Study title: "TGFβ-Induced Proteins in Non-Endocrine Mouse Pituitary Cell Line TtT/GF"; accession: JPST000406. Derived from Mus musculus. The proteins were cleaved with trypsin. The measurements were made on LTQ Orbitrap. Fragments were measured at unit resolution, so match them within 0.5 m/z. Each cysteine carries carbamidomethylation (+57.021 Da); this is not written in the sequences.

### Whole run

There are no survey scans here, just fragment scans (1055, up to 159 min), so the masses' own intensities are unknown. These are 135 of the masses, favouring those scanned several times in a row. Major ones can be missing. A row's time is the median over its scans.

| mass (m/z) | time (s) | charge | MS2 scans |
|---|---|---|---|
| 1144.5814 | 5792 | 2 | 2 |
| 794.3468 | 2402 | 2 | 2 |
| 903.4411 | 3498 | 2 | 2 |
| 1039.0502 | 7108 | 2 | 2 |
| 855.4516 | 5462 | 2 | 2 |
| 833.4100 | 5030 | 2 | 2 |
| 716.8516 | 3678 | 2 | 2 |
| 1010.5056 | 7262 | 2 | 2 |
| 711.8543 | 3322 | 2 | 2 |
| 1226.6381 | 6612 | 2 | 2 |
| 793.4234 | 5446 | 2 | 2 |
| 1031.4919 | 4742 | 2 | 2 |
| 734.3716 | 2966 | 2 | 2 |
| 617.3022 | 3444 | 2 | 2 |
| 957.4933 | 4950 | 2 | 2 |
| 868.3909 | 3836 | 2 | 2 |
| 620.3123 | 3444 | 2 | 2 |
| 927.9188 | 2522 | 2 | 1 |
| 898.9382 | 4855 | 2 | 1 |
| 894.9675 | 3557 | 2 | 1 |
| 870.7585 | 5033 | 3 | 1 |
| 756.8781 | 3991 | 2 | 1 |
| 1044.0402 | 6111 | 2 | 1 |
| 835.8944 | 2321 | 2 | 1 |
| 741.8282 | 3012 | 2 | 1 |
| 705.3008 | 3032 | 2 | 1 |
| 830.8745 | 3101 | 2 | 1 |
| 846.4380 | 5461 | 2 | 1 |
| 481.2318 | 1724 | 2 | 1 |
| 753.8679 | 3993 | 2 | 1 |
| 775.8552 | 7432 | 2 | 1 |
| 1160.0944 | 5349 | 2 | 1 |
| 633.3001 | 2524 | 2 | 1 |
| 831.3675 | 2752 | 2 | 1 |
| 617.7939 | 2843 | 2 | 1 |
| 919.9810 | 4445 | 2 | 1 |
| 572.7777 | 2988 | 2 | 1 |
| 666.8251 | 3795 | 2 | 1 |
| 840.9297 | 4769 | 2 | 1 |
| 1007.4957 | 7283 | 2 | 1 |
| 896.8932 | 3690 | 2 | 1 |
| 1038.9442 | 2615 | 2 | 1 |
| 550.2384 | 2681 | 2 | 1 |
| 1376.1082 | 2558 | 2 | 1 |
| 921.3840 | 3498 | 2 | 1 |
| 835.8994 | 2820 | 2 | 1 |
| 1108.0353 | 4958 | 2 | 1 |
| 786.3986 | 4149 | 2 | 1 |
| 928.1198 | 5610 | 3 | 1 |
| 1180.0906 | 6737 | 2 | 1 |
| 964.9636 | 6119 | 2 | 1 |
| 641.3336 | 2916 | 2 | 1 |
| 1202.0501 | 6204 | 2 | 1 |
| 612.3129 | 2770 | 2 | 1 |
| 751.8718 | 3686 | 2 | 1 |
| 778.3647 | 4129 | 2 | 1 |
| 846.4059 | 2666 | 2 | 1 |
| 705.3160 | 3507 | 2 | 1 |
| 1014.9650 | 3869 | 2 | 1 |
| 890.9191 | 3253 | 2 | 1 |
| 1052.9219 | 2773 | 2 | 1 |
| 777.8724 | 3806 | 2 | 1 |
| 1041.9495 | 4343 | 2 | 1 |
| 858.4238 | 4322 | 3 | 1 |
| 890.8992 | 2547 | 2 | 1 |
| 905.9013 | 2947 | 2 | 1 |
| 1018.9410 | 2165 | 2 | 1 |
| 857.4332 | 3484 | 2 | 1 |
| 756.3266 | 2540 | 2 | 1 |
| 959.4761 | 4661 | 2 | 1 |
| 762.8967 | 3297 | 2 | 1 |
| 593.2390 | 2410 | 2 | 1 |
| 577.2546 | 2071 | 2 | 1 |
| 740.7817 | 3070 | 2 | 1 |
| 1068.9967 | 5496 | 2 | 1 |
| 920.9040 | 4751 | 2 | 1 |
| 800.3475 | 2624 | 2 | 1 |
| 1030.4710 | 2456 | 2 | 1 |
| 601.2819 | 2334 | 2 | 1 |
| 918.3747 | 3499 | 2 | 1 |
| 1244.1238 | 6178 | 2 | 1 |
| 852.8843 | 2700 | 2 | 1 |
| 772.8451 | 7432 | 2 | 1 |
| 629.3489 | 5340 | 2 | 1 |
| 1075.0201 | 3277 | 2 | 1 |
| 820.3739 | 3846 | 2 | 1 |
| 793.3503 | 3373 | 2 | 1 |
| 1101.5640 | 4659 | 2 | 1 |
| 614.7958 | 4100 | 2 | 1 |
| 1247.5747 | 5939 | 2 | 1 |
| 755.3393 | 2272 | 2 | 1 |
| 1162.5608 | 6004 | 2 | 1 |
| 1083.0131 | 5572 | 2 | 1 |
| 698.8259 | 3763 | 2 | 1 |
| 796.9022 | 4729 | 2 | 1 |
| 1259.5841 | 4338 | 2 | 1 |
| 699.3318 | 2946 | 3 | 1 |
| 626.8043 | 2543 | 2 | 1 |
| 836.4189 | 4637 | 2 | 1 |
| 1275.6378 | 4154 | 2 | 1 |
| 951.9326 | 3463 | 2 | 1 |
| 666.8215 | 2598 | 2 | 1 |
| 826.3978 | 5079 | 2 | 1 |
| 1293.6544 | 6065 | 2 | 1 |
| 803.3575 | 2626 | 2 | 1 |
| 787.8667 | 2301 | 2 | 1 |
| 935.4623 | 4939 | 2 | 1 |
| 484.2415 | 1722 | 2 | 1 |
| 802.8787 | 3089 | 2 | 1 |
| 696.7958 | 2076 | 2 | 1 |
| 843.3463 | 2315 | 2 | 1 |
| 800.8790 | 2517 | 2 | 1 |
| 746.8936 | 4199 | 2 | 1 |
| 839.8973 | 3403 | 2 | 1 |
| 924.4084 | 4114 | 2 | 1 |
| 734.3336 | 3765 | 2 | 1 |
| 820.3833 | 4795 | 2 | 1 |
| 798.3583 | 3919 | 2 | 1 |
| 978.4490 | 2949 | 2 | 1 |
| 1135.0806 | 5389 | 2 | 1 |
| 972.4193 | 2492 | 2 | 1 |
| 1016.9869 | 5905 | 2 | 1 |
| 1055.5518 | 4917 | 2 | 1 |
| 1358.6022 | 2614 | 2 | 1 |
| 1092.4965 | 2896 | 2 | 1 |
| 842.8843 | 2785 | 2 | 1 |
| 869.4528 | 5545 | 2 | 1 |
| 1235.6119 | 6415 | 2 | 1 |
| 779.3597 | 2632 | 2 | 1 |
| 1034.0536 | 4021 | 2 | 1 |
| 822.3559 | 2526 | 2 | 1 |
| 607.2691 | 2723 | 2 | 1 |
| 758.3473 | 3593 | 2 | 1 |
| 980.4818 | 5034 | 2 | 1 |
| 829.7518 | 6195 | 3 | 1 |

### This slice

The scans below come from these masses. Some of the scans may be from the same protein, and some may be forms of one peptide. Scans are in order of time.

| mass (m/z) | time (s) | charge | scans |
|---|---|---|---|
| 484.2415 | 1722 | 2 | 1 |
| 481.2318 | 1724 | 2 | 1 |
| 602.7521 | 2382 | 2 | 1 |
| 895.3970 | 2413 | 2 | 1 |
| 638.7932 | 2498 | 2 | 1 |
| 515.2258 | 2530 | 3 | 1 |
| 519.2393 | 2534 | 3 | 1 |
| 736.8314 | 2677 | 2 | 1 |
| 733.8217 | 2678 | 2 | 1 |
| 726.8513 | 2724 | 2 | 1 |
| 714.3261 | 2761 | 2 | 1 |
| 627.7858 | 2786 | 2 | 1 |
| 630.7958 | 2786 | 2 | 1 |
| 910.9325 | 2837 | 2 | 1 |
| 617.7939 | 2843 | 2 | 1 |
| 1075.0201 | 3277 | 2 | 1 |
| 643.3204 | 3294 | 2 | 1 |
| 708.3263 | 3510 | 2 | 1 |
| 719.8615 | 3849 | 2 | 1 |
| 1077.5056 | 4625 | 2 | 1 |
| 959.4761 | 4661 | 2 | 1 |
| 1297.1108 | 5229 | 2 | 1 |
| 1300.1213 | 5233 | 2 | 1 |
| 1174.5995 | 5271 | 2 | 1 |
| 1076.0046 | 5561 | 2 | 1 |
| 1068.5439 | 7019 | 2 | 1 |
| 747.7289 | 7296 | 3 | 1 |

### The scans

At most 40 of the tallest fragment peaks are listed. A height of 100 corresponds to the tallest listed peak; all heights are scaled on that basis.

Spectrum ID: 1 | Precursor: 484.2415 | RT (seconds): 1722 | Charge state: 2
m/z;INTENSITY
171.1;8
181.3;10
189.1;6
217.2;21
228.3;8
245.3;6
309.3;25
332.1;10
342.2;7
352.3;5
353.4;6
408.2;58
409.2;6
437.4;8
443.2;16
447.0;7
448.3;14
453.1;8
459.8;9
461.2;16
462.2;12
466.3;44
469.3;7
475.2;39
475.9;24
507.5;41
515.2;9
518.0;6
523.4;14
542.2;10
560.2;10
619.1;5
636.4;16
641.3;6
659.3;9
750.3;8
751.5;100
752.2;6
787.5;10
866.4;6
Leading candidate: TDDEVVQR[Label:13C(6)]
Conf.: 0.99
From: Endoplasmin (Hsp90b1, P08113)
Peak assignments:
m/z 181.3: y1
m/z 189.1: a2
m/z 217.2: b2
m/z 309.3: y2
m/z 332.1: b3
m/z 408.2: y3
m/z 409.2: y3 isotope
m/z 443.2: b4-H2O
m/z 461.2: b4
m/z 475.2: parent-H2O++
m/z 507.5: y4
m/z 542.2: b5-H2O
m/z 560.2: b5
m/z 636.4: y5
m/z 641.3: b6-H2O
m/z 659.3: b6
m/z 751.5: y6
m/z 787.5: b7
m/z 866.4: y7

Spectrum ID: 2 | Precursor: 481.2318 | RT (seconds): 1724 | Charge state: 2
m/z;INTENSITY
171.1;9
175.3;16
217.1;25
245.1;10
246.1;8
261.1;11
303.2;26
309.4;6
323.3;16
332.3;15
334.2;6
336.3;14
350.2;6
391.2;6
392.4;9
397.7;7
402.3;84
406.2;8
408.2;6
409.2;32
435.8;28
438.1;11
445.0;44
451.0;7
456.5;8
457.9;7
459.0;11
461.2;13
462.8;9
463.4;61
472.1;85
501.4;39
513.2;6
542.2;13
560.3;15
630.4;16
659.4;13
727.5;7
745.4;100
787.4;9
Against scan 1, this peptide measures about 6.02 Da lighter. The peaks in common include that scan's b2, b3, b4, b5, b6 and b7. Shifted by that mass: that scan's y1 to 175.3, y2 to 303.2, y3 to 402.3, y4 to 501.4, y5 to 630.4.
Leading candidate: TDDEVVQR
Conf.: 0.99
From: Endoplasmin (Hsp90b1, P08113)
Peak assignments:
m/z 175.3: y1
m/z 217.1: b2
m/z 303.2: y2
m/z 332.3: b3
m/z 402.3: y3
m/z 461.2: b4
m/z 472.1: parent-H2O++
m/z 501.4: y4
m/z 542.2: b5-H2O
m/z 560.3: b5
m/z 630.4: y5
m/z 659.4: b6
m/z 727.5: y6-H2O
m/z 745.4: y6
m/z 787.4: b7

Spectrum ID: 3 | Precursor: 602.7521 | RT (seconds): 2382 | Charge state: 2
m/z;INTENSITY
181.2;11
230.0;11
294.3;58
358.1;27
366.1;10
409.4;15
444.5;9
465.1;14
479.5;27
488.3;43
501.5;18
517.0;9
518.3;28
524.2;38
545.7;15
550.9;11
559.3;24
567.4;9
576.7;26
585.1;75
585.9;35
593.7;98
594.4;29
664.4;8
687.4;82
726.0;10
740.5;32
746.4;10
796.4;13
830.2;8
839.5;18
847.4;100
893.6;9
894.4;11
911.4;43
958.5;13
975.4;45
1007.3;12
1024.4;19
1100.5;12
Leading candidate: NDQCYDDIR[Label:13C(6)]
Conf.: 0.99
From: Coronin-1C (Coro1c, Q9WUM4)
Peak assignments:
m/z 181.2: y1
m/z 230.0: b2
m/z 294.3: y2
m/z 358.1: b3
m/z 409.4: y3
m/z 479.5: y7-H2O++
m/z 488.3: y7++
m/z 518.3: b4
m/z 524.2: y4
m/z 545.7: y8++
m/z 593.7: parent-H2O++
m/z 664.4: b5-NH3
m/z 687.4: y5
m/z 796.4: b6
m/z 847.4: y6
m/z 894.4: b7-NH3
m/z 911.4: b7
m/z 958.5: y7-NH3
m/z 975.4: y7
m/z 1007.3: b8-NH3
m/z 1024.4: b8

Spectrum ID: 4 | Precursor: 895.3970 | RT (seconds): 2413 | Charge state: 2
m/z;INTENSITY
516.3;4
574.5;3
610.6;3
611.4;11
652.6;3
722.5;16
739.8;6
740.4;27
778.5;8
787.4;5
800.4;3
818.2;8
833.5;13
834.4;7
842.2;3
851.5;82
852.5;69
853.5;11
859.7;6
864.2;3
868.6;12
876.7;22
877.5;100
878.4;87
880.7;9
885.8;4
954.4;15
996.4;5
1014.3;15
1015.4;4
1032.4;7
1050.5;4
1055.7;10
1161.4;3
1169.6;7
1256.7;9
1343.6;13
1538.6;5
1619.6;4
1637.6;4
Leading candidate: ESTESSNTTIEDEDVK[Label:13C(6)]
Conf.: 0.99
From: Calcium/calmodulin-dependent protein kinase type II subunit delta (Camk2d, Q6PHZ2)
Peak assignments:
m/z 516.3: b5-H2O
m/z 611.4: y5
m/z 722.5: y6-H2O
m/z 740.4: y6
m/z 778.5: y14-H2O++
m/z 787.4: y14++
m/z 818.2: b8-H2O
m/z 954.4: y8
m/z 1032.4: b10-H2O
m/z 1050.5: b10
m/z 1055.7: y9
m/z 1161.4: b11-H2O
m/z 1169.6: y10
m/z 1256.7: y11
m/z 1343.6: y12
m/z 1538.6: b14
m/z 1619.6: b15-H2O
m/z 1637.6: b15

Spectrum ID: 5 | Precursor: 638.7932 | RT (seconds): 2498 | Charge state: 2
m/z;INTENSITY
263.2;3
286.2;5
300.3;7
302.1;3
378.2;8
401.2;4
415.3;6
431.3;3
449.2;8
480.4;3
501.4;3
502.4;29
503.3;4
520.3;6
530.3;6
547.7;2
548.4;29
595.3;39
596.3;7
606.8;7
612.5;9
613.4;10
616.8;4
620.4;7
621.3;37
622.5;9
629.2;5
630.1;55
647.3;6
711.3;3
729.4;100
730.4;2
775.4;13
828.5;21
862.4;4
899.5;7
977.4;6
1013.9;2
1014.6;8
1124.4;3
Leading candidate: FDDAVVQSDM[Oxidation]K[Label:13C(6)]
Conf.: 0.99
From: Heat shock cognate 71 kDa protein (Hspa8, P63017)
Peak assignments:
m/z 263.2: b2
m/z 300.3: y2
m/z 378.2: b3
m/z 415.3: y3
m/z 431.3: b4-H2O
m/z 449.2: b4
m/z 502.4: y4
m/z 503.3: y4 isotope
m/z 520.3: a5
m/z 530.3: b5-H2O
m/z 548.4: b5
m/z 613.4: y5-NH3
m/z 630.1: parent-H2O++
m/z 647.3: b6
m/z 711.3: y6-H2O
m/z 729.4: y6
m/z 730.4: y6 isotope
m/z 775.4: b7
m/z 828.5: y7
m/z 862.4: b8
m/z 899.5: y8
m/z 977.4: b9
m/z 1014.6: y9
m/z 1124.4: b10

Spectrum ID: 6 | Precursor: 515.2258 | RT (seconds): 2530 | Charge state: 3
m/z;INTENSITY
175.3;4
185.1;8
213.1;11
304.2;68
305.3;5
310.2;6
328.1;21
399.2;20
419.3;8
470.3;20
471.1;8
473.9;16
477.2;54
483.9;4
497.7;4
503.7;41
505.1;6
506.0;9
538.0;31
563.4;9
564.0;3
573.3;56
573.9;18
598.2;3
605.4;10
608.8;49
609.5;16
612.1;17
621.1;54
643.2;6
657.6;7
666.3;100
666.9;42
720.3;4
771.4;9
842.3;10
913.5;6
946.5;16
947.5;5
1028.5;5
Leading candidate: DPDAAKPEDWDER
Conf.: 0.99
From: Calreticulin (Calr, P14211)
Peak assignments:
m/z 175.3: y1
m/z 185.1: a2
m/z 213.1: b2
m/z 304.2: y2
m/z 310.2: b3-H2O
m/z 328.1: b3
m/z 399.2: b4
m/z 419.3: y3
m/z 470.3: b5 or b9++
m/z 473.9: y7++
m/z 477.2: y12+++
m/z 538.0: y8++
m/z 563.4: b10++
m/z 573.3: y9++
m/z 598.2: b6
m/z 605.4: y4
m/z 608.8: y10++
m/z 612.1: b11-H2O++
m/z 621.1: b11++
m/z 666.3: y11++
m/z 720.3: y5
m/z 946.5: y7
m/z 947.5: y7 isotope

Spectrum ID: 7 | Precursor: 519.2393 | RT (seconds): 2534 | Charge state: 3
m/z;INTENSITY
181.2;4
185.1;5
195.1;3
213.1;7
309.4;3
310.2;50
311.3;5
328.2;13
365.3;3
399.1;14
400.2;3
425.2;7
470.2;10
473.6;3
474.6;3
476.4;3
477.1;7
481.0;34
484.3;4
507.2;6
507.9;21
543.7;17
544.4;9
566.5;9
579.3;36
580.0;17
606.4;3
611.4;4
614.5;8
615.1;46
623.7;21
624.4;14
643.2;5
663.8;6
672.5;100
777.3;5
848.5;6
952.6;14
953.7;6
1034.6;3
Against scan 6, the neutral mass is about 12.04 Da heavier. The peaks in common include that scan's b2, b3 and b4. Moved by the same mass, divided by the ion's charge: that scan's y8++ to 543.7, y9++ to 579.3, y10++ to 615.1, y11++ to 672.5, y12+++ to 481.0.
Leading candidate: DPDAAK[Label:13C(6)]PEDWDER[Label:13C(6)]
Conf.: 0.99
From: Calreticulin (Calr, P14211)
Peak assignments:
m/z 181.2: y1
m/z 185.1: a2
m/z 195.1: b2-H2O
m/z 213.1: b2
m/z 310.2: y2
m/z 328.2: b3
m/z 399.1: b4
m/z 400.2: b4 isotope
m/z 425.2: y3
m/z 470.2: b5
m/z 481.0: y12+++
m/z 543.7: y8++
m/z 566.5: b10++
m/z 579.3: y9++
m/z 611.4: y4
m/z 615.1: y10++
m/z 623.7: b11++
m/z 672.5: y11++
m/z 952.6: y7
m/z 953.7: y7 isotope

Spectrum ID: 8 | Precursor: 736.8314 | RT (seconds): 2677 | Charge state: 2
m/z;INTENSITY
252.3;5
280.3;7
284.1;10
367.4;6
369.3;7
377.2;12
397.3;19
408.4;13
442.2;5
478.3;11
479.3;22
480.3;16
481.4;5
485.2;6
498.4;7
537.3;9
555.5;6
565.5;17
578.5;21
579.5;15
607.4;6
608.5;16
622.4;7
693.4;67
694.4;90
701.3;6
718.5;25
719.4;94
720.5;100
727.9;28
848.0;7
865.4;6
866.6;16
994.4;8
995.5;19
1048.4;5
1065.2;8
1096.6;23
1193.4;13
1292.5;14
Leading candidate: NDFTEEEEAQVR[Label:13C(6)]
Conf.: 0.99
From: S-phase kinase-associated protein 1 (Skp1, Q9WTX5)
Peak assignments:
m/z 280.3: y2
m/z 369.3: y6++
m/z 377.2: b3
m/z 408.4: y3
m/z 478.3: b4
m/z 479.3: y4
m/z 498.4: y8++
m/z 607.4: b5
m/z 608.5: y5
m/z 622.4: y10++
m/z 718.5: b6-H2O
m/z 719.4: b6-NH3 or y6-H2O
m/z 720.5: y6-NH3
m/z 727.9: parent-H2O++
m/z 865.4: b7
m/z 866.6: y7
m/z 994.4: b8
m/z 995.5: y8
m/z 1048.4: b9-NH3
m/z 1065.2: b9
m/z 1096.6: y9
m/z 1193.4: b10
m/z 1292.5: b11

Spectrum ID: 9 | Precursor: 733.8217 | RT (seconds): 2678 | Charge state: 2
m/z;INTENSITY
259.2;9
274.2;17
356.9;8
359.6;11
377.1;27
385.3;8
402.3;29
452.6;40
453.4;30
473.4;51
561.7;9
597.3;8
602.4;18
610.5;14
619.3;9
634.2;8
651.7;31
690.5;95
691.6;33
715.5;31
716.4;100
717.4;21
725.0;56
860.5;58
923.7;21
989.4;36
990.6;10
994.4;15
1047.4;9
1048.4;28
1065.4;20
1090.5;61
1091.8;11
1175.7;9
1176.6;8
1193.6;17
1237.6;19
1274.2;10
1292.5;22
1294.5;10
Compared with scan 8, this peptide measures about 6.02 Da lighter. The peaks in common include that scan's b3, b8, b9, b10 and b11. Shifted by that mass: that scan's y2 to 274.2, y3 to 402.3, y4 to 473.4, y5 to 602.4, y7 to 860.5.
Leading candidate: NDFTEEEEAQVR
Conf.: 0.99
From: S-phase kinase-associated protein 1 (Skp1, Q9WTX5)
Peak assignments:
m/z 274.2: y2
m/z 377.1: b3
m/z 385.3: y3-NH3
m/z 402.3: y3
m/z 473.4: y4
m/z 602.4: y5
m/z 610.5: y10-H2O++
m/z 619.3: y10++
m/z 725.0: parent-H2O++
m/z 860.5: y7
m/z 989.4: y8
m/z 994.4: b8
m/z 1047.4: b9-H2O
m/z 1048.4: b9-NH3
m/z 1065.4: b9
m/z 1090.5: y9
m/z 1193.6: b10
m/z 1237.6: y10
m/z 1292.5: b11

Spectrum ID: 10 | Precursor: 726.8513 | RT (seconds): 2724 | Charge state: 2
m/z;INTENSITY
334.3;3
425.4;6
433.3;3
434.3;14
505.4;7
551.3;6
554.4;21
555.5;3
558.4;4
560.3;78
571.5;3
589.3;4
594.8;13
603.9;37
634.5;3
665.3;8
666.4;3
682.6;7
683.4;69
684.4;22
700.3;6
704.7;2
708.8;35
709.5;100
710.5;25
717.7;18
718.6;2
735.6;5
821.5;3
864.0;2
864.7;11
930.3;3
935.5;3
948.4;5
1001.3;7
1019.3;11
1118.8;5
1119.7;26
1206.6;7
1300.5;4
Leading candidate: DMSPSAETEAPLAK[Label:13C(6)]
Conf.: 0.99
From: Microtubule-associated protein 4 (Map4, P27546)
Peak assignments:
m/z 334.3: b3
m/z 434.3: y4
m/z 505.4: y5
m/z 551.3: y11-H2O++
m/z 560.3: y11++
m/z 589.3: b6
m/z 594.8: y12-H2O++
m/z 603.9: y12++
m/z 634.5: y6
m/z 700.3: b7-H2O
m/z 717.7: parent-H2O++
m/z 864.7: y8
m/z 930.3: b9-H2O
m/z 935.5: y9
m/z 948.4: b9
m/z 1001.3: b10-H2O
m/z 1019.3: b10
m/z 1119.7: y11
m/z 1206.6: y12
m/z 1300.5: b13

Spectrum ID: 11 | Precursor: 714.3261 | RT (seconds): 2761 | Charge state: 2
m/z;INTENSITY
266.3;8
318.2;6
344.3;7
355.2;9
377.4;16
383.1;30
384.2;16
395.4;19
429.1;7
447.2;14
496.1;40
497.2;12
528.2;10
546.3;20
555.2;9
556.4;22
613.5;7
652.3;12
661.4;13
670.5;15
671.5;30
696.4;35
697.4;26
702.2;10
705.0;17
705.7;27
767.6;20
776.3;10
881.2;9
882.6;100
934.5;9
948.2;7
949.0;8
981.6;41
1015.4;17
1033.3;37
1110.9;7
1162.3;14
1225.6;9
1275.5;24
Leading candidate: SDDEVDDSAVELK[Label:13C(6)]
Conf.: 0.99
From: Collagen alpha-3(VI) chain (Col6a3, E9PWQ3)
Peak assignments:
m/z 266.3: y2
m/z 318.2: b3
m/z 377.4: y3-H2O
m/z 395.4: y3
m/z 429.1: b4-H2O
m/z 447.2: b4
m/z 528.2: b5-H2O
m/z 546.3: b5
m/z 613.5: y11++
m/z 652.3: y6
m/z 661.4: b6
m/z 705.7: parent-H2O++
m/z 767.6: y7
m/z 776.3: b7
m/z 882.6: y8
m/z 934.5: b9
m/z 981.6: y9
m/z 1015.4: b10-H2O
m/z 1033.3: b10
m/z 1110.9: y10
m/z 1162.3: b11
m/z 1225.6: y11
m/z 1275.5: b12

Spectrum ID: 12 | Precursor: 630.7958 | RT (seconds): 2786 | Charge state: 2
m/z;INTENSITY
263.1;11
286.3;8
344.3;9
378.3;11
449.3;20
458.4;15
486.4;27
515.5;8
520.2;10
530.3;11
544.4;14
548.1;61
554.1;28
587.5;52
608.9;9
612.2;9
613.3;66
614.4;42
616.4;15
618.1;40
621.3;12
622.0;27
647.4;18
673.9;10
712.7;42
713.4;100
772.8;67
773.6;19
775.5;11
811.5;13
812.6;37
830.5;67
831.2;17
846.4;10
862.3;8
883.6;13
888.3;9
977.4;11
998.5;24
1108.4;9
Compared with scan 5, this peptide measures about 15.99 Da lighter. The peaks in common include scan 5's b3, b4, b6, b7 and b9. Shifted by that mass: that scan's y4 to 486.4, y6 to 713.4, y7 to 812.6, y8 to 883.6, y9 to 998.5.
Leading candidate: FDDAVVQSDMK[Label:13C(6)]
Conf.: 0.99
From: Heat shock cognate 71 kDa protein (Hspa8, P63017)
Peak assignments:
m/z 378.3: b3
m/z 449.3: b4
m/z 486.4: y4
m/z 530.3: b5-H2O
m/z 614.4: y5
m/z 622.0: parent-H2O++
m/z 647.4: b6
m/z 713.4: y6
m/z 775.5: b7
m/z 812.6: y7
m/z 883.6: y8
m/z 977.4: b9
m/z 998.5: y9

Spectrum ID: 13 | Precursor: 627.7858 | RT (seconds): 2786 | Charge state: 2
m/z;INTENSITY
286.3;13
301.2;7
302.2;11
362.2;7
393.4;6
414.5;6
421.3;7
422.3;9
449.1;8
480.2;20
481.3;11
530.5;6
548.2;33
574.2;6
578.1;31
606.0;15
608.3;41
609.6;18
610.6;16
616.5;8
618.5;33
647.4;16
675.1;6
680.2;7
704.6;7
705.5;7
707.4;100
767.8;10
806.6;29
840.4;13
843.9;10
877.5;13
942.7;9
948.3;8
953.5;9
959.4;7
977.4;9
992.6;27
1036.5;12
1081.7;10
Compared with scan 12, the neutral mass is about 6.02 Da lighter. Recurring here: that scan's b4, b6 and b9. Shifted by that mass: scan 12's y4 to 480.2, y5 to 608.3, y6 to 707.4, y7 to 806.6, y8 to 877.5.
Leading candidate: FDDAVVQSDMK
Conf.: 0.99
From: Heat shock cognate 71 kDa protein (Hspa8, P63017)
Peak assignments:
m/z 393.4: y3
m/z 421.3: a4
m/z 449.1: b4
m/z 480.2: y4
m/z 548.2: b5
m/z 608.3: y5
m/z 618.5: parent-H2O++
m/z 647.4: b6
m/z 707.4: y6
m/z 806.6: y7
m/z 877.5: y8
m/z 959.4: b9-H2O
m/z 977.4: b9
m/z 992.6: y9

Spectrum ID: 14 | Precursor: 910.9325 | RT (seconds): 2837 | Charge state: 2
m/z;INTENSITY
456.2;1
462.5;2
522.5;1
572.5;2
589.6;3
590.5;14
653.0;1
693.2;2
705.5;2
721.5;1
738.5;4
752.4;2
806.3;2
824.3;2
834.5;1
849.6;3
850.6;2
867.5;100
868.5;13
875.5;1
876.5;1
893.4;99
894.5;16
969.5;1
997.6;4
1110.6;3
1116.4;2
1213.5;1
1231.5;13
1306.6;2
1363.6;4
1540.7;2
Leading candidate: EAAGEGPVLYEDPPDQK[Label:13C(6)]
Conf.: 0.90
From: DNA repair nuclease/redox regulator APEX1 (Apex1, P28352)
Peak assignments:
m/z 590.5: y5
m/z 693.2: b8-H2O
m/z 806.3: b9-H2O
m/z 969.5: b10-H2O
m/z 997.6: y8
m/z 1110.6: y9
m/z 1213.5: b12-H2O
m/z 1231.5: b12
m/z 1363.6: y12
m/z 1540.7: b15

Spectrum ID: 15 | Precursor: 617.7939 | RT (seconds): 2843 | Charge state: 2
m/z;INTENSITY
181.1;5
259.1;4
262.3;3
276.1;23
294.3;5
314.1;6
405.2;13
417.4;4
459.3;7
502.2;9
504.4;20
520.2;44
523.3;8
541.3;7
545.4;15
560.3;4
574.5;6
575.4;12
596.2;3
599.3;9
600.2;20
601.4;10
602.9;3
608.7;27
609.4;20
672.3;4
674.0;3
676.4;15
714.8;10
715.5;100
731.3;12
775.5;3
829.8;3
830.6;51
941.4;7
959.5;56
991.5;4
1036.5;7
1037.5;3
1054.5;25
Leading candidate: DCEDPNPLIR[Label:13C(6)]
Conf.: 0.99
From: AP-2 complex subunit beta (Ap2b1, Q9DBG3) (or a close relative)
Peak assignments:
m/z 181.1: y1
m/z 259.1: b2-NH3
m/z 276.1: b2
m/z 294.3: y2
m/z 405.2: b3
m/z 502.2: b4-H2O
m/z 504.4: y4
m/z 520.2: b4
m/z 560.3: y9++
m/z 599.3: b5-H2O
m/z 600.2: b5-NH3
m/z 601.4: y5-NH3
m/z 608.7: parent-H2O++
m/z 715.5: y6
m/z 731.3: b6
m/z 830.6: y7
m/z 941.4: b8
m/z 959.5: y8
m/z 1036.5: b9-H2O
m/z 1054.5: b9

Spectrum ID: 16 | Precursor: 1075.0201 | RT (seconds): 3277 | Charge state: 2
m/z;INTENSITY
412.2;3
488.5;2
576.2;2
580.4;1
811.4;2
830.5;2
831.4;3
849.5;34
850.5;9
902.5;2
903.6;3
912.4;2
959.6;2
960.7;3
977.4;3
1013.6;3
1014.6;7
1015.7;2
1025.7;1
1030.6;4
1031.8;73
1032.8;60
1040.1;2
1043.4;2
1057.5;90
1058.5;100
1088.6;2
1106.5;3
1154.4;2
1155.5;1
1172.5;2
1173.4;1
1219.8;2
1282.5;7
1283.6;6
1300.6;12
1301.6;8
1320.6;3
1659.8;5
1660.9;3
Leading candidate: MAGETPELTLEQPPQDASTK[Label:13C(6)]
Conf.: 0.90
From: Apoptosis regulator BAX (Bax, Q07813)
Peak assignments:
m/z 412.2: y4
m/z 811.4: b8-H2O
m/z 831.4: y8-H2O
m/z 849.5: y8
m/z 850.5: y8 isotope
m/z 912.4: b9-H2O
m/z 977.4: y9
m/z 1043.4: b10
m/z 1106.5: y10
m/z 1172.5: b11
m/z 1173.4: b11 isotope
m/z 1282.5: b12-H2O
m/z 1300.6: b12
m/z 1301.6: b12 isotope
m/z 1320.6: y12
m/z 1659.8: y15
m/z 1660.9: y15 isotope

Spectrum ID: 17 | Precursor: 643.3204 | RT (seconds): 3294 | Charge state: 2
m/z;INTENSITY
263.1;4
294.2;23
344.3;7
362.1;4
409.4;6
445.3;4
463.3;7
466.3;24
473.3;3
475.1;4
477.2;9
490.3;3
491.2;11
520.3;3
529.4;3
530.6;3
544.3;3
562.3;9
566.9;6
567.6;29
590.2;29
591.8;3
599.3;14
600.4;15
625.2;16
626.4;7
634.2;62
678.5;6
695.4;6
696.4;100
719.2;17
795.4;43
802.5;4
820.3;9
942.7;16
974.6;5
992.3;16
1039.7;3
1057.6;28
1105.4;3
Leading candidate: LDDFVETGDIR[Label:13C(6)]
Conf.: 0.99
From: Lysosome membrane protein 2 (Scarb2, O35114)
Peak assignments:
m/z 294.2: y2
m/z 344.3: b3
m/z 409.4: y3
m/z 463.3: a4
m/z 466.3: y4
m/z 473.3: b4-H2O
m/z 491.2: b4
m/z 520.3: y9-H2O++
m/z 529.4: y9++
m/z 562.3: a5
m/z 567.6: y5
m/z 590.2: b5
m/z 634.2: parent-H2O++
m/z 678.5: y6-H2O
m/z 696.4: y6
m/z 719.2: b6
m/z 795.4: y7
m/z 802.5: b7-H2O
m/z 820.3: b7
m/z 942.7: y8
m/z 974.6: b9-H2O
m/z 992.3: b9
m/z 1039.7: y9-H2O
m/z 1057.6: y9
m/z 1105.4: b10

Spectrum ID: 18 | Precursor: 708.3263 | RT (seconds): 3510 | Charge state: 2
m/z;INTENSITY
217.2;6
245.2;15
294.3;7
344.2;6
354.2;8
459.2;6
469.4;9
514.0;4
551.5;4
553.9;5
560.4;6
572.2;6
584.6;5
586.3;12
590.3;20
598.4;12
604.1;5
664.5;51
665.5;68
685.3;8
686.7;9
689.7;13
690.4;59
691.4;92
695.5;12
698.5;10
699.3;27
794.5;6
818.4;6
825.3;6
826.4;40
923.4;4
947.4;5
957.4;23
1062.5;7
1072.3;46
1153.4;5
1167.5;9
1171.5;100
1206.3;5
Leading candidate: IMVDMLDEDGSGK[Label:13C(6)]
Conf.: 0.99
From: Calpain-2 catalytic subunit (Capn2, O08529)
Peak assignments:
m/z 217.2: a2
m/z 245.2: b2
m/z 344.2: b3
m/z 354.2: y4
m/z 459.2: b4
m/z 469.4: y5
m/z 572.2: b5-H2O
m/z 586.3: y11++
m/z 590.3: b5
m/z 598.4: y6
m/z 685.3: b6-H2O
m/z 699.3: parent-H2O++
m/z 818.4: b7
m/z 826.4: y8
m/z 947.4: b8
m/z 957.4: y9
m/z 1062.5: b9
m/z 1072.3: y10
m/z 1153.4: y11-H2O
m/z 1171.5: y11

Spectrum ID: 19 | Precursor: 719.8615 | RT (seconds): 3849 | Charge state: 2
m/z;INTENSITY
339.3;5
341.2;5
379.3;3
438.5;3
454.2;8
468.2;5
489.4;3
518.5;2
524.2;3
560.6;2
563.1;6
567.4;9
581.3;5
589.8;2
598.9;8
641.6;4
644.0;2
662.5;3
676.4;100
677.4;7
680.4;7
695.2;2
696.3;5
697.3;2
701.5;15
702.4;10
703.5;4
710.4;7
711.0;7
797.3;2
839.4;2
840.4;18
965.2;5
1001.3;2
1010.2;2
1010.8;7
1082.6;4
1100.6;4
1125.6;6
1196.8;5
Leading candidate: EIADGLCLEVEGK[Label:13C(6)]
Conf.: 0.99
From: Translationally-controlled tumor protein (Tpt1, P63028)
Peak assignments:
m/z 339.3: y3
m/z 438.5: y4
m/z 567.4: y5
m/z 581.3: b6-H2O
m/z 598.9: y11++
m/z 662.5: y6-H2O
m/z 680.4: y6
m/z 711.0: parent-H2O++
m/z 840.4: y7
m/z 1082.6: b10-H2O
m/z 1100.6: b10
m/z 1125.6: y10
m/z 1196.8: y11

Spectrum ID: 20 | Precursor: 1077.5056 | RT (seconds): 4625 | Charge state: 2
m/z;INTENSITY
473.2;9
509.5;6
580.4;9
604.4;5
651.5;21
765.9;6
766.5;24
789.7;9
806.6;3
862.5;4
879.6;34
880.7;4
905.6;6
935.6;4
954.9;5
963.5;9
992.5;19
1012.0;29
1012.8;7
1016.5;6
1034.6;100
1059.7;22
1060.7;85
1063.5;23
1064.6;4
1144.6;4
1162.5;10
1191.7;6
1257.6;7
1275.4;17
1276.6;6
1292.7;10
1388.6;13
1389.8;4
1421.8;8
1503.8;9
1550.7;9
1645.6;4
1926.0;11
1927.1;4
Leading candidate: MPPYDEETQAIIDAAQEAR[Label:13C(6)]
Conf.: 0.99
From: Glucosidase 2 subunit beta (Prkcsh, O08795)
Peak assignments:
m/z 509.5: y4
m/z 580.4: y5
m/z 604.4: b5
m/z 651.5: y6
m/z 766.5: y7
m/z 879.6: y8
m/z 880.7: y8 isotope
m/z 935.6: a8
m/z 963.5: b8
m/z 992.5: y9
m/z 1012.0: y18++
m/z 1063.5: y10
m/z 1064.6: y10 isotope
m/z 1144.6: b10-H2O
m/z 1162.5: b10
m/z 1191.7: y11
m/z 1257.6: b11-H2O
m/z 1275.4: b11
m/z 1276.6: b11 isotope
m/z 1292.7: y12
m/z 1388.6: b12
m/z 1389.8: b12 isotope
m/z 1421.8: y13
m/z 1503.8: b13
m/z 1550.7: y14
m/z 1645.6: b15
m/z 1926.0: y17
m/z 1927.1: y17 isotope

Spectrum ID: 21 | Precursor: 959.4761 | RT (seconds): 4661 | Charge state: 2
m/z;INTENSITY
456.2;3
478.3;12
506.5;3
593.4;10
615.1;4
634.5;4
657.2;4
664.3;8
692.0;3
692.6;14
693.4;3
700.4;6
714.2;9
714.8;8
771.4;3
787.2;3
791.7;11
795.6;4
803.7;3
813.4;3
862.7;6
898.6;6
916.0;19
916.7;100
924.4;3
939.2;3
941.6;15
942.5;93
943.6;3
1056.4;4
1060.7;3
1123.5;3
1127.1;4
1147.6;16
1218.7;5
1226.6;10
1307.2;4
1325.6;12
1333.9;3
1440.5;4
Leading candidate: EGETYYDVVAVVDPVTR[Label:13C(6)]
Conf.: 0.85
From: UDP-glucose:glycoprotein glucosyltransferase 1 (Uggt1, Q6P5E4)
Peak assignments:
m/z 478.3: y4
m/z 593.4: y5
m/z 692.6: y6
m/z 693.4: y6 isotope
m/z 791.7: y7
m/z 862.7: y8
m/z 1056.4: b9
m/z 1060.7: y10
m/z 1226.6: b11
m/z 1325.6: b12
m/z 1440.5: b13

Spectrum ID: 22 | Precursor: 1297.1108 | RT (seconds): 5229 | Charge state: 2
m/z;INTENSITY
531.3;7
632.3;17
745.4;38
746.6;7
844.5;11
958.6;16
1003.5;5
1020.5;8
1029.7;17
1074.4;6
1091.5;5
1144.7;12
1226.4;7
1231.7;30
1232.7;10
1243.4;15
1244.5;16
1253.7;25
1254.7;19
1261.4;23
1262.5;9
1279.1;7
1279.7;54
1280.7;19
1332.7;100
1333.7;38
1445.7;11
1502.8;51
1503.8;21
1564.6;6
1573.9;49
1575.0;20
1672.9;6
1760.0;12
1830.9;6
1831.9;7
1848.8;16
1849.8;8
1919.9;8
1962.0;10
Leading candidate: LNEDMACSVAGITSDANVLTNELR
Conf.: 0.99
From: Proteasome subunit alpha type-4 (Psma4, Q9R1P0)
Peak assignments:
m/z 531.3: y4
m/z 632.3: y5
m/z 745.4: y6
m/z 746.6: y6 isotope
m/z 844.5: y7
m/z 958.6: y8
m/z 1003.5: b9-NH3
m/z 1020.5: b9
m/z 1029.7: y9
m/z 1074.4: b10-NH3
m/z 1091.5: b10
m/z 1144.7: y10
m/z 1231.7: y11
m/z 1232.7: y11 isotope
m/z 1244.5: b12-NH3
m/z 1332.7: y12
m/z 1333.7: y12 isotope
m/z 1445.7: y13
m/z 1502.8: y14
m/z 1503.8: y14 isotope
m/z 1564.6: b15
m/z 1573.9: y15
m/z 1575.0: y15 isotope
m/z 1672.9: y16
m/z 1760.0: y17
m/z 1830.9: b18-H2O
m/z 1848.8: b18
m/z 1849.8: b18 isotope
m/z 1919.9: y18
m/z 1962.0: b19

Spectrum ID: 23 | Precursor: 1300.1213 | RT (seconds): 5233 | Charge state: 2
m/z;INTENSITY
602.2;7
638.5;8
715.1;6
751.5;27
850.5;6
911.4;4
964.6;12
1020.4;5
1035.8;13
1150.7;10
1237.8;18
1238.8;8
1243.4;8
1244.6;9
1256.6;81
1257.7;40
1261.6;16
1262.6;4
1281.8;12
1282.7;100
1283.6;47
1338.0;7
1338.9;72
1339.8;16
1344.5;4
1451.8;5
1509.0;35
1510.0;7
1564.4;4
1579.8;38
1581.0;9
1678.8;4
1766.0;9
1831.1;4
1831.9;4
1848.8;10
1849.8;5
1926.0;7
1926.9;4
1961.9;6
Relative to scan 22, the neutral mass is about 6.02 Da heavier. The peaks in common include scan 22's b9, b18 and b19. Shifted by that mass: that scan's y5 to 638.5, y6 to 751.5, y7 to 850.5, y8 to 964.6, y9 to 1035.8.
Leading candidate: LNEDMACSVAGITSDANVLTNELR[Label:13C(6)]
Conf.: 0.99
From: Proteasome subunit alpha type-4 (Psma4, Q9R1P0)
Peak assignments:
m/z 638.5: y5
m/z 751.5: y6
m/z 850.5: y7
m/z 964.6: y8
m/z 1020.4: b9
m/z 1035.8: y9
m/z 1150.7: y10
m/z 1237.8: y11
m/z 1238.8: y11 isotope
m/z 1244.6: b12-NH3
m/z 1261.6: b12
m/z 1262.6: b12 isotope
m/z 1338.9: y12
m/z 1339.8: y12 isotope
m/z 1344.5: b13-H2O
m/z 1451.8: y13
m/z 1509.0: y14
m/z 1510.0: y14 isotope
m/z 1579.8: y15
m/z 1678.8: y16
m/z 1766.0: y17
m/z 1848.8: b18
m/z 1849.8: b18 isotope
m/z 1926.0: y18
m/z 1926.9: y18 isotope
m/z 1961.9: b19

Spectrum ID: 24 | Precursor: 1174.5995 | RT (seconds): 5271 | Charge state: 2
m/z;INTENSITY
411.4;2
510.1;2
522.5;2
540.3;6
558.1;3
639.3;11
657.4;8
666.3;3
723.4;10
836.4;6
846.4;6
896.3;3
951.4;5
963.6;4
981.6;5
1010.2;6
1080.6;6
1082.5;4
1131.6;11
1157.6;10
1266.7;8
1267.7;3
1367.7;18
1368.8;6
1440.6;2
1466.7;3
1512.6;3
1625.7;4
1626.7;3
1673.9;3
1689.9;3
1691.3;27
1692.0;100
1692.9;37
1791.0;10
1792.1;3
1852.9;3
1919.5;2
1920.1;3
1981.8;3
Leading candidate: ETVVEVPQVTWEDIGGLEDVK[Label:13C(6)]
Conf.: 0.99
From: Transitional endoplasmic reticulum ATPase (Vcp, Q01853)
Peak assignments:
m/z 411.4: b4-H2O
m/z 540.3: b5-H2O
m/z 558.1: b5
m/z 639.3: b6-H2O
m/z 657.4: b6
m/z 666.3: y6
m/z 723.4: y7
m/z 836.4: y8
m/z 846.4: y15++
m/z 896.3: y16++
m/z 951.4: y9
m/z 963.6: b9-H2O
m/z 981.6: b9
m/z 1010.2: y18++
m/z 1080.6: y10
m/z 1082.5: b10
m/z 1266.7: y11
m/z 1267.7: y11 isotope
m/z 1367.7: y12
m/z 1368.8: y12 isotope
m/z 1466.7: y13
m/z 1512.6: b13
m/z 1625.7: b14
m/z 1626.7: b14 isotope
m/z 1673.9: y15-H2O
m/z 1692.0: y15
m/z 1692.9: y15 isotope
m/z 1791.0: y16
m/z 1792.1: y16 isotope
m/z 1852.9: b17
m/z 1920.1: y17
m/z 1981.8: b18

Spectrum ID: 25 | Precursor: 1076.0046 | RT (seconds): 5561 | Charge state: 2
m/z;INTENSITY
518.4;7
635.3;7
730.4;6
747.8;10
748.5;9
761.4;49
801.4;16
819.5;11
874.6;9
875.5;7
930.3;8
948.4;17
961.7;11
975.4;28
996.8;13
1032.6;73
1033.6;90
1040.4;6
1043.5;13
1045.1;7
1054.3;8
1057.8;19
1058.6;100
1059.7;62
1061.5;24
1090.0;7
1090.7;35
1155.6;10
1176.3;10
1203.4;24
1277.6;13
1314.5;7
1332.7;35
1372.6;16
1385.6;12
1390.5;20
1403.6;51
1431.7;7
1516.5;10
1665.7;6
Leading candidate: TAFDEAIAELDTLNEDSYK[Label:13C(6)]
Conf.: 0.99
From: 14-3-3 protein theta (Ywhaq, P68254)
Peak assignments:
m/z 518.4: y4
m/z 635.3: b6
m/z 730.4: b7-H2O
m/z 761.4: y6
m/z 801.4: b8-H2O
m/z 819.5: b8
m/z 874.6: y7
m/z 930.3: b9-H2O
m/z 948.4: b9
m/z 975.4: y8
m/z 1043.5: b10-H2O
m/z 1061.5: b10
m/z 1090.7: y9
m/z 1176.3: b11
m/z 1203.4: y10
m/z 1277.6: b12
m/z 1314.5: y11-H2O
m/z 1332.7: y11
m/z 1372.6: b13-H2O
m/z 1385.6: y12-H2O
m/z 1390.5: b13
m/z 1403.6: y12
m/z 1516.5: y13

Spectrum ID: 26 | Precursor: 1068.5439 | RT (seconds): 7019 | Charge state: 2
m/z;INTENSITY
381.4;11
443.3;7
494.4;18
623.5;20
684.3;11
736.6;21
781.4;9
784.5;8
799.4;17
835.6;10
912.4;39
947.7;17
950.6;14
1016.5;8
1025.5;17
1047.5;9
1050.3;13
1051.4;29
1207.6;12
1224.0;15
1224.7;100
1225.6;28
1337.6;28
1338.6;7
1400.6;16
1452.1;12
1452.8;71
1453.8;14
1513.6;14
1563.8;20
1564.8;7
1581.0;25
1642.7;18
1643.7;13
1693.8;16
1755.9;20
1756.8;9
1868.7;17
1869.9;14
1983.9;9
Leading candidate: IEAELQDICNDVLELLDK[Label:13C(6)]
Conf.: 0.99
From: 14-3-3 protein beta/alpha (Ywhab, Q9CQV8)
Peak assignments:
m/z 381.4: y3
m/z 443.3: b4
m/z 494.4: y4
m/z 623.5: y5
m/z 684.3: b6
m/z 736.6: y6
m/z 781.4: b7-H2O
m/z 799.4: b7
m/z 835.6: y7
m/z 912.4: b8
m/z 947.7: y16++
m/z 950.6: y8
m/z 1047.5: y9-NH3
m/z 1207.6: y10-NH3
m/z 1224.7: y10
m/z 1225.6: y10 isotope
m/z 1337.6: y11
m/z 1338.6: y11 isotope
m/z 1400.6: b12
m/z 1452.8: y12
m/z 1453.8: y12 isotope
m/z 1513.6: b13
m/z 1563.8: y13-NH3
m/z 1564.8: y13-NH3 isotope
m/z 1581.0: y13
m/z 1642.7: b14
m/z 1643.7: b14 isotope
m/z 1693.8: y14
m/z 1755.9: b15
m/z 1756.8: b15 isotope
m/z 1868.7: b16
m/z 1869.9: b16 isotope
m/z 1983.9: b17

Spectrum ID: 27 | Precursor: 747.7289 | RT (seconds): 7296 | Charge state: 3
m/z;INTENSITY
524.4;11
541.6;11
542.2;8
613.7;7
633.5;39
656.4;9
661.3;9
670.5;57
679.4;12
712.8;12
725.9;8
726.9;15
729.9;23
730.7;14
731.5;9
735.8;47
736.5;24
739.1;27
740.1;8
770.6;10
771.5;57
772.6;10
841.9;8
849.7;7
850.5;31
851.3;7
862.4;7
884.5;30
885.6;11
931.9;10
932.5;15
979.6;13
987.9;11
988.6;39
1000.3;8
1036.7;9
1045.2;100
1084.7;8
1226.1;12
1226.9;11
Leading candidate: ELEAVCQDVLSLLDNYLIK[Label:13C(6)]
Conf.: 0.90
From: 14-3-3 protein gamma (Ywhag, P61982)
Peak assignments:
m/z 524.4: y4-H2O or b5-H2O
m/z 542.2: b5 or y4
m/z 613.7: b11-H2O++
m/z 656.4: y5
m/z 670.5: b12-H2O++
m/z 679.4: b12++
m/z 726.9: b13-H2O++
m/z 735.8: b13++
m/z 770.6: y13++
m/z 771.5: y6
m/z 772.6: y6 isotope
m/z 850.5: y14++ or b15++
m/z 884.5: y7
m/z 885.6: y7 isotope
m/z 931.9: b16++
m/z 979.6: y8-H2O or b17-H2O++
m/z 988.6: b17++
m/z 1000.3: y17++
m/z 1045.2: b18++
m/z 1084.7: y9

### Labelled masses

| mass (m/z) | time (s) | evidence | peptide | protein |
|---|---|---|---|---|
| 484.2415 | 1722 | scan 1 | TDDEVVQR[Label:13C(6)] | Hsp90b1 |
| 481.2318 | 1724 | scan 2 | TDDEVVQR | Hsp90b1 |
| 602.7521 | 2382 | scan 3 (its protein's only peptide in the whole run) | NDQCYDDIR[Label:13C(6)] | Coro1c (rests on one peptide) |
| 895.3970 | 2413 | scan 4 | ESTESSNTTIEDEDVK[Label:13C(6)] | Camk2d |
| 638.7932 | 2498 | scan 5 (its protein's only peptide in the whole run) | FDDAVVQSDM[Oxidation]K[Label:13C(6)] | Hspa8 (rests on one peptide) |
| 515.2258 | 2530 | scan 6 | DPDAAKPEDWDER | Calr |
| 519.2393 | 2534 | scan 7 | DPDAAK[Label:13C(6)]PEDWDER[Label:13C(6)] | Calr |
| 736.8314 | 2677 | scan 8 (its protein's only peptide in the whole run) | NDFTEEEEAQVR[Label:13C(6)] | Skp1 (rests on one peptide) |
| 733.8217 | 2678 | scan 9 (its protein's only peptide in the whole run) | NDFTEEEEAQVR | Skp1 (rests on one peptide) |
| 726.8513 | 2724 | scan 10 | DMSPSAETEAPLAK[Label:13C(6)] | Map4 |
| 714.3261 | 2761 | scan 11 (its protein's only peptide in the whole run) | SDDEVDDSAVELK[Label:13C(6)] | Col6a3 (rests on one peptide) |
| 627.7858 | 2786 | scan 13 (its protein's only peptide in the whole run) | FDDAVVQSDMK | Hspa8 (rests on one peptide) |
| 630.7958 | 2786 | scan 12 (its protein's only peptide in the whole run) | FDDAVVQSDMK[Label:13C(6)] | Hspa8 (rests on one peptide) |
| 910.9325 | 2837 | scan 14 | EAAGEGPVLYEDPPDQK[Label:13C(6)] | Apex1 |
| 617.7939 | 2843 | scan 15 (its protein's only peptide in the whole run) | DCEDPNPLIR[Label:13C(6)] | Ap2b1 (or a close relative) (rests on one peptide) |
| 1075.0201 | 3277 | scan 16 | MAGETPELTLEQPPQDASTK[Label:13C(6)] | Bax |
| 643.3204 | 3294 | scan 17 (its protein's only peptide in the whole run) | LDDFVETGDIR[Label:13C(6)] | Scarb2 (rests on one peptide) |
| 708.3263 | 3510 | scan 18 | IMVDMLDEDGSGK[Label:13C(6)] | Capn2 |
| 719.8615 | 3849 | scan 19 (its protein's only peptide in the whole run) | EIADGLCLEVEGK[Label:13C(6)] | Tpt1 (rests on one peptide) |
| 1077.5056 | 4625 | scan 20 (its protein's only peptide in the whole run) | MPPYDEETQAIIDAAQEAR[Label:13C(6)] | Prkcsh (rests on one peptide) |
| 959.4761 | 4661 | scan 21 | EGETYYDVVAVVDPVTR[Label:13C(6)] | Uggt1 |
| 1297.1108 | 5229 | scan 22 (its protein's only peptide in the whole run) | LNEDMACSVAGITSDANVLTNELR | Psma4 (rests on one peptide) |
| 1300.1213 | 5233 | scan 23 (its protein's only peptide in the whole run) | LNEDMACSVAGITSDANVLTNELR[Label:13C(6)] | Psma4 (rests on one peptide) |
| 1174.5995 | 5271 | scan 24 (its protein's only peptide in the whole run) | ETVVEVPQVTWEDIGGLEDVK[Label:13C(6)] | Vcp (rests on one peptide) |
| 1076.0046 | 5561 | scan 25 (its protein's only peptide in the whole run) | TAFDEAIAELDTLNEDSYK[Label:13C(6)] | Ywhaq (rests on one peptide) |
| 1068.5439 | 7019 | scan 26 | IEAELQDICNDVLELLDK[Label:13C(6)] | Ywhab |
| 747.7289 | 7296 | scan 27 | ELEAVCQDVLSLLDNYLIK[Label:13C(6)] | Ywhag |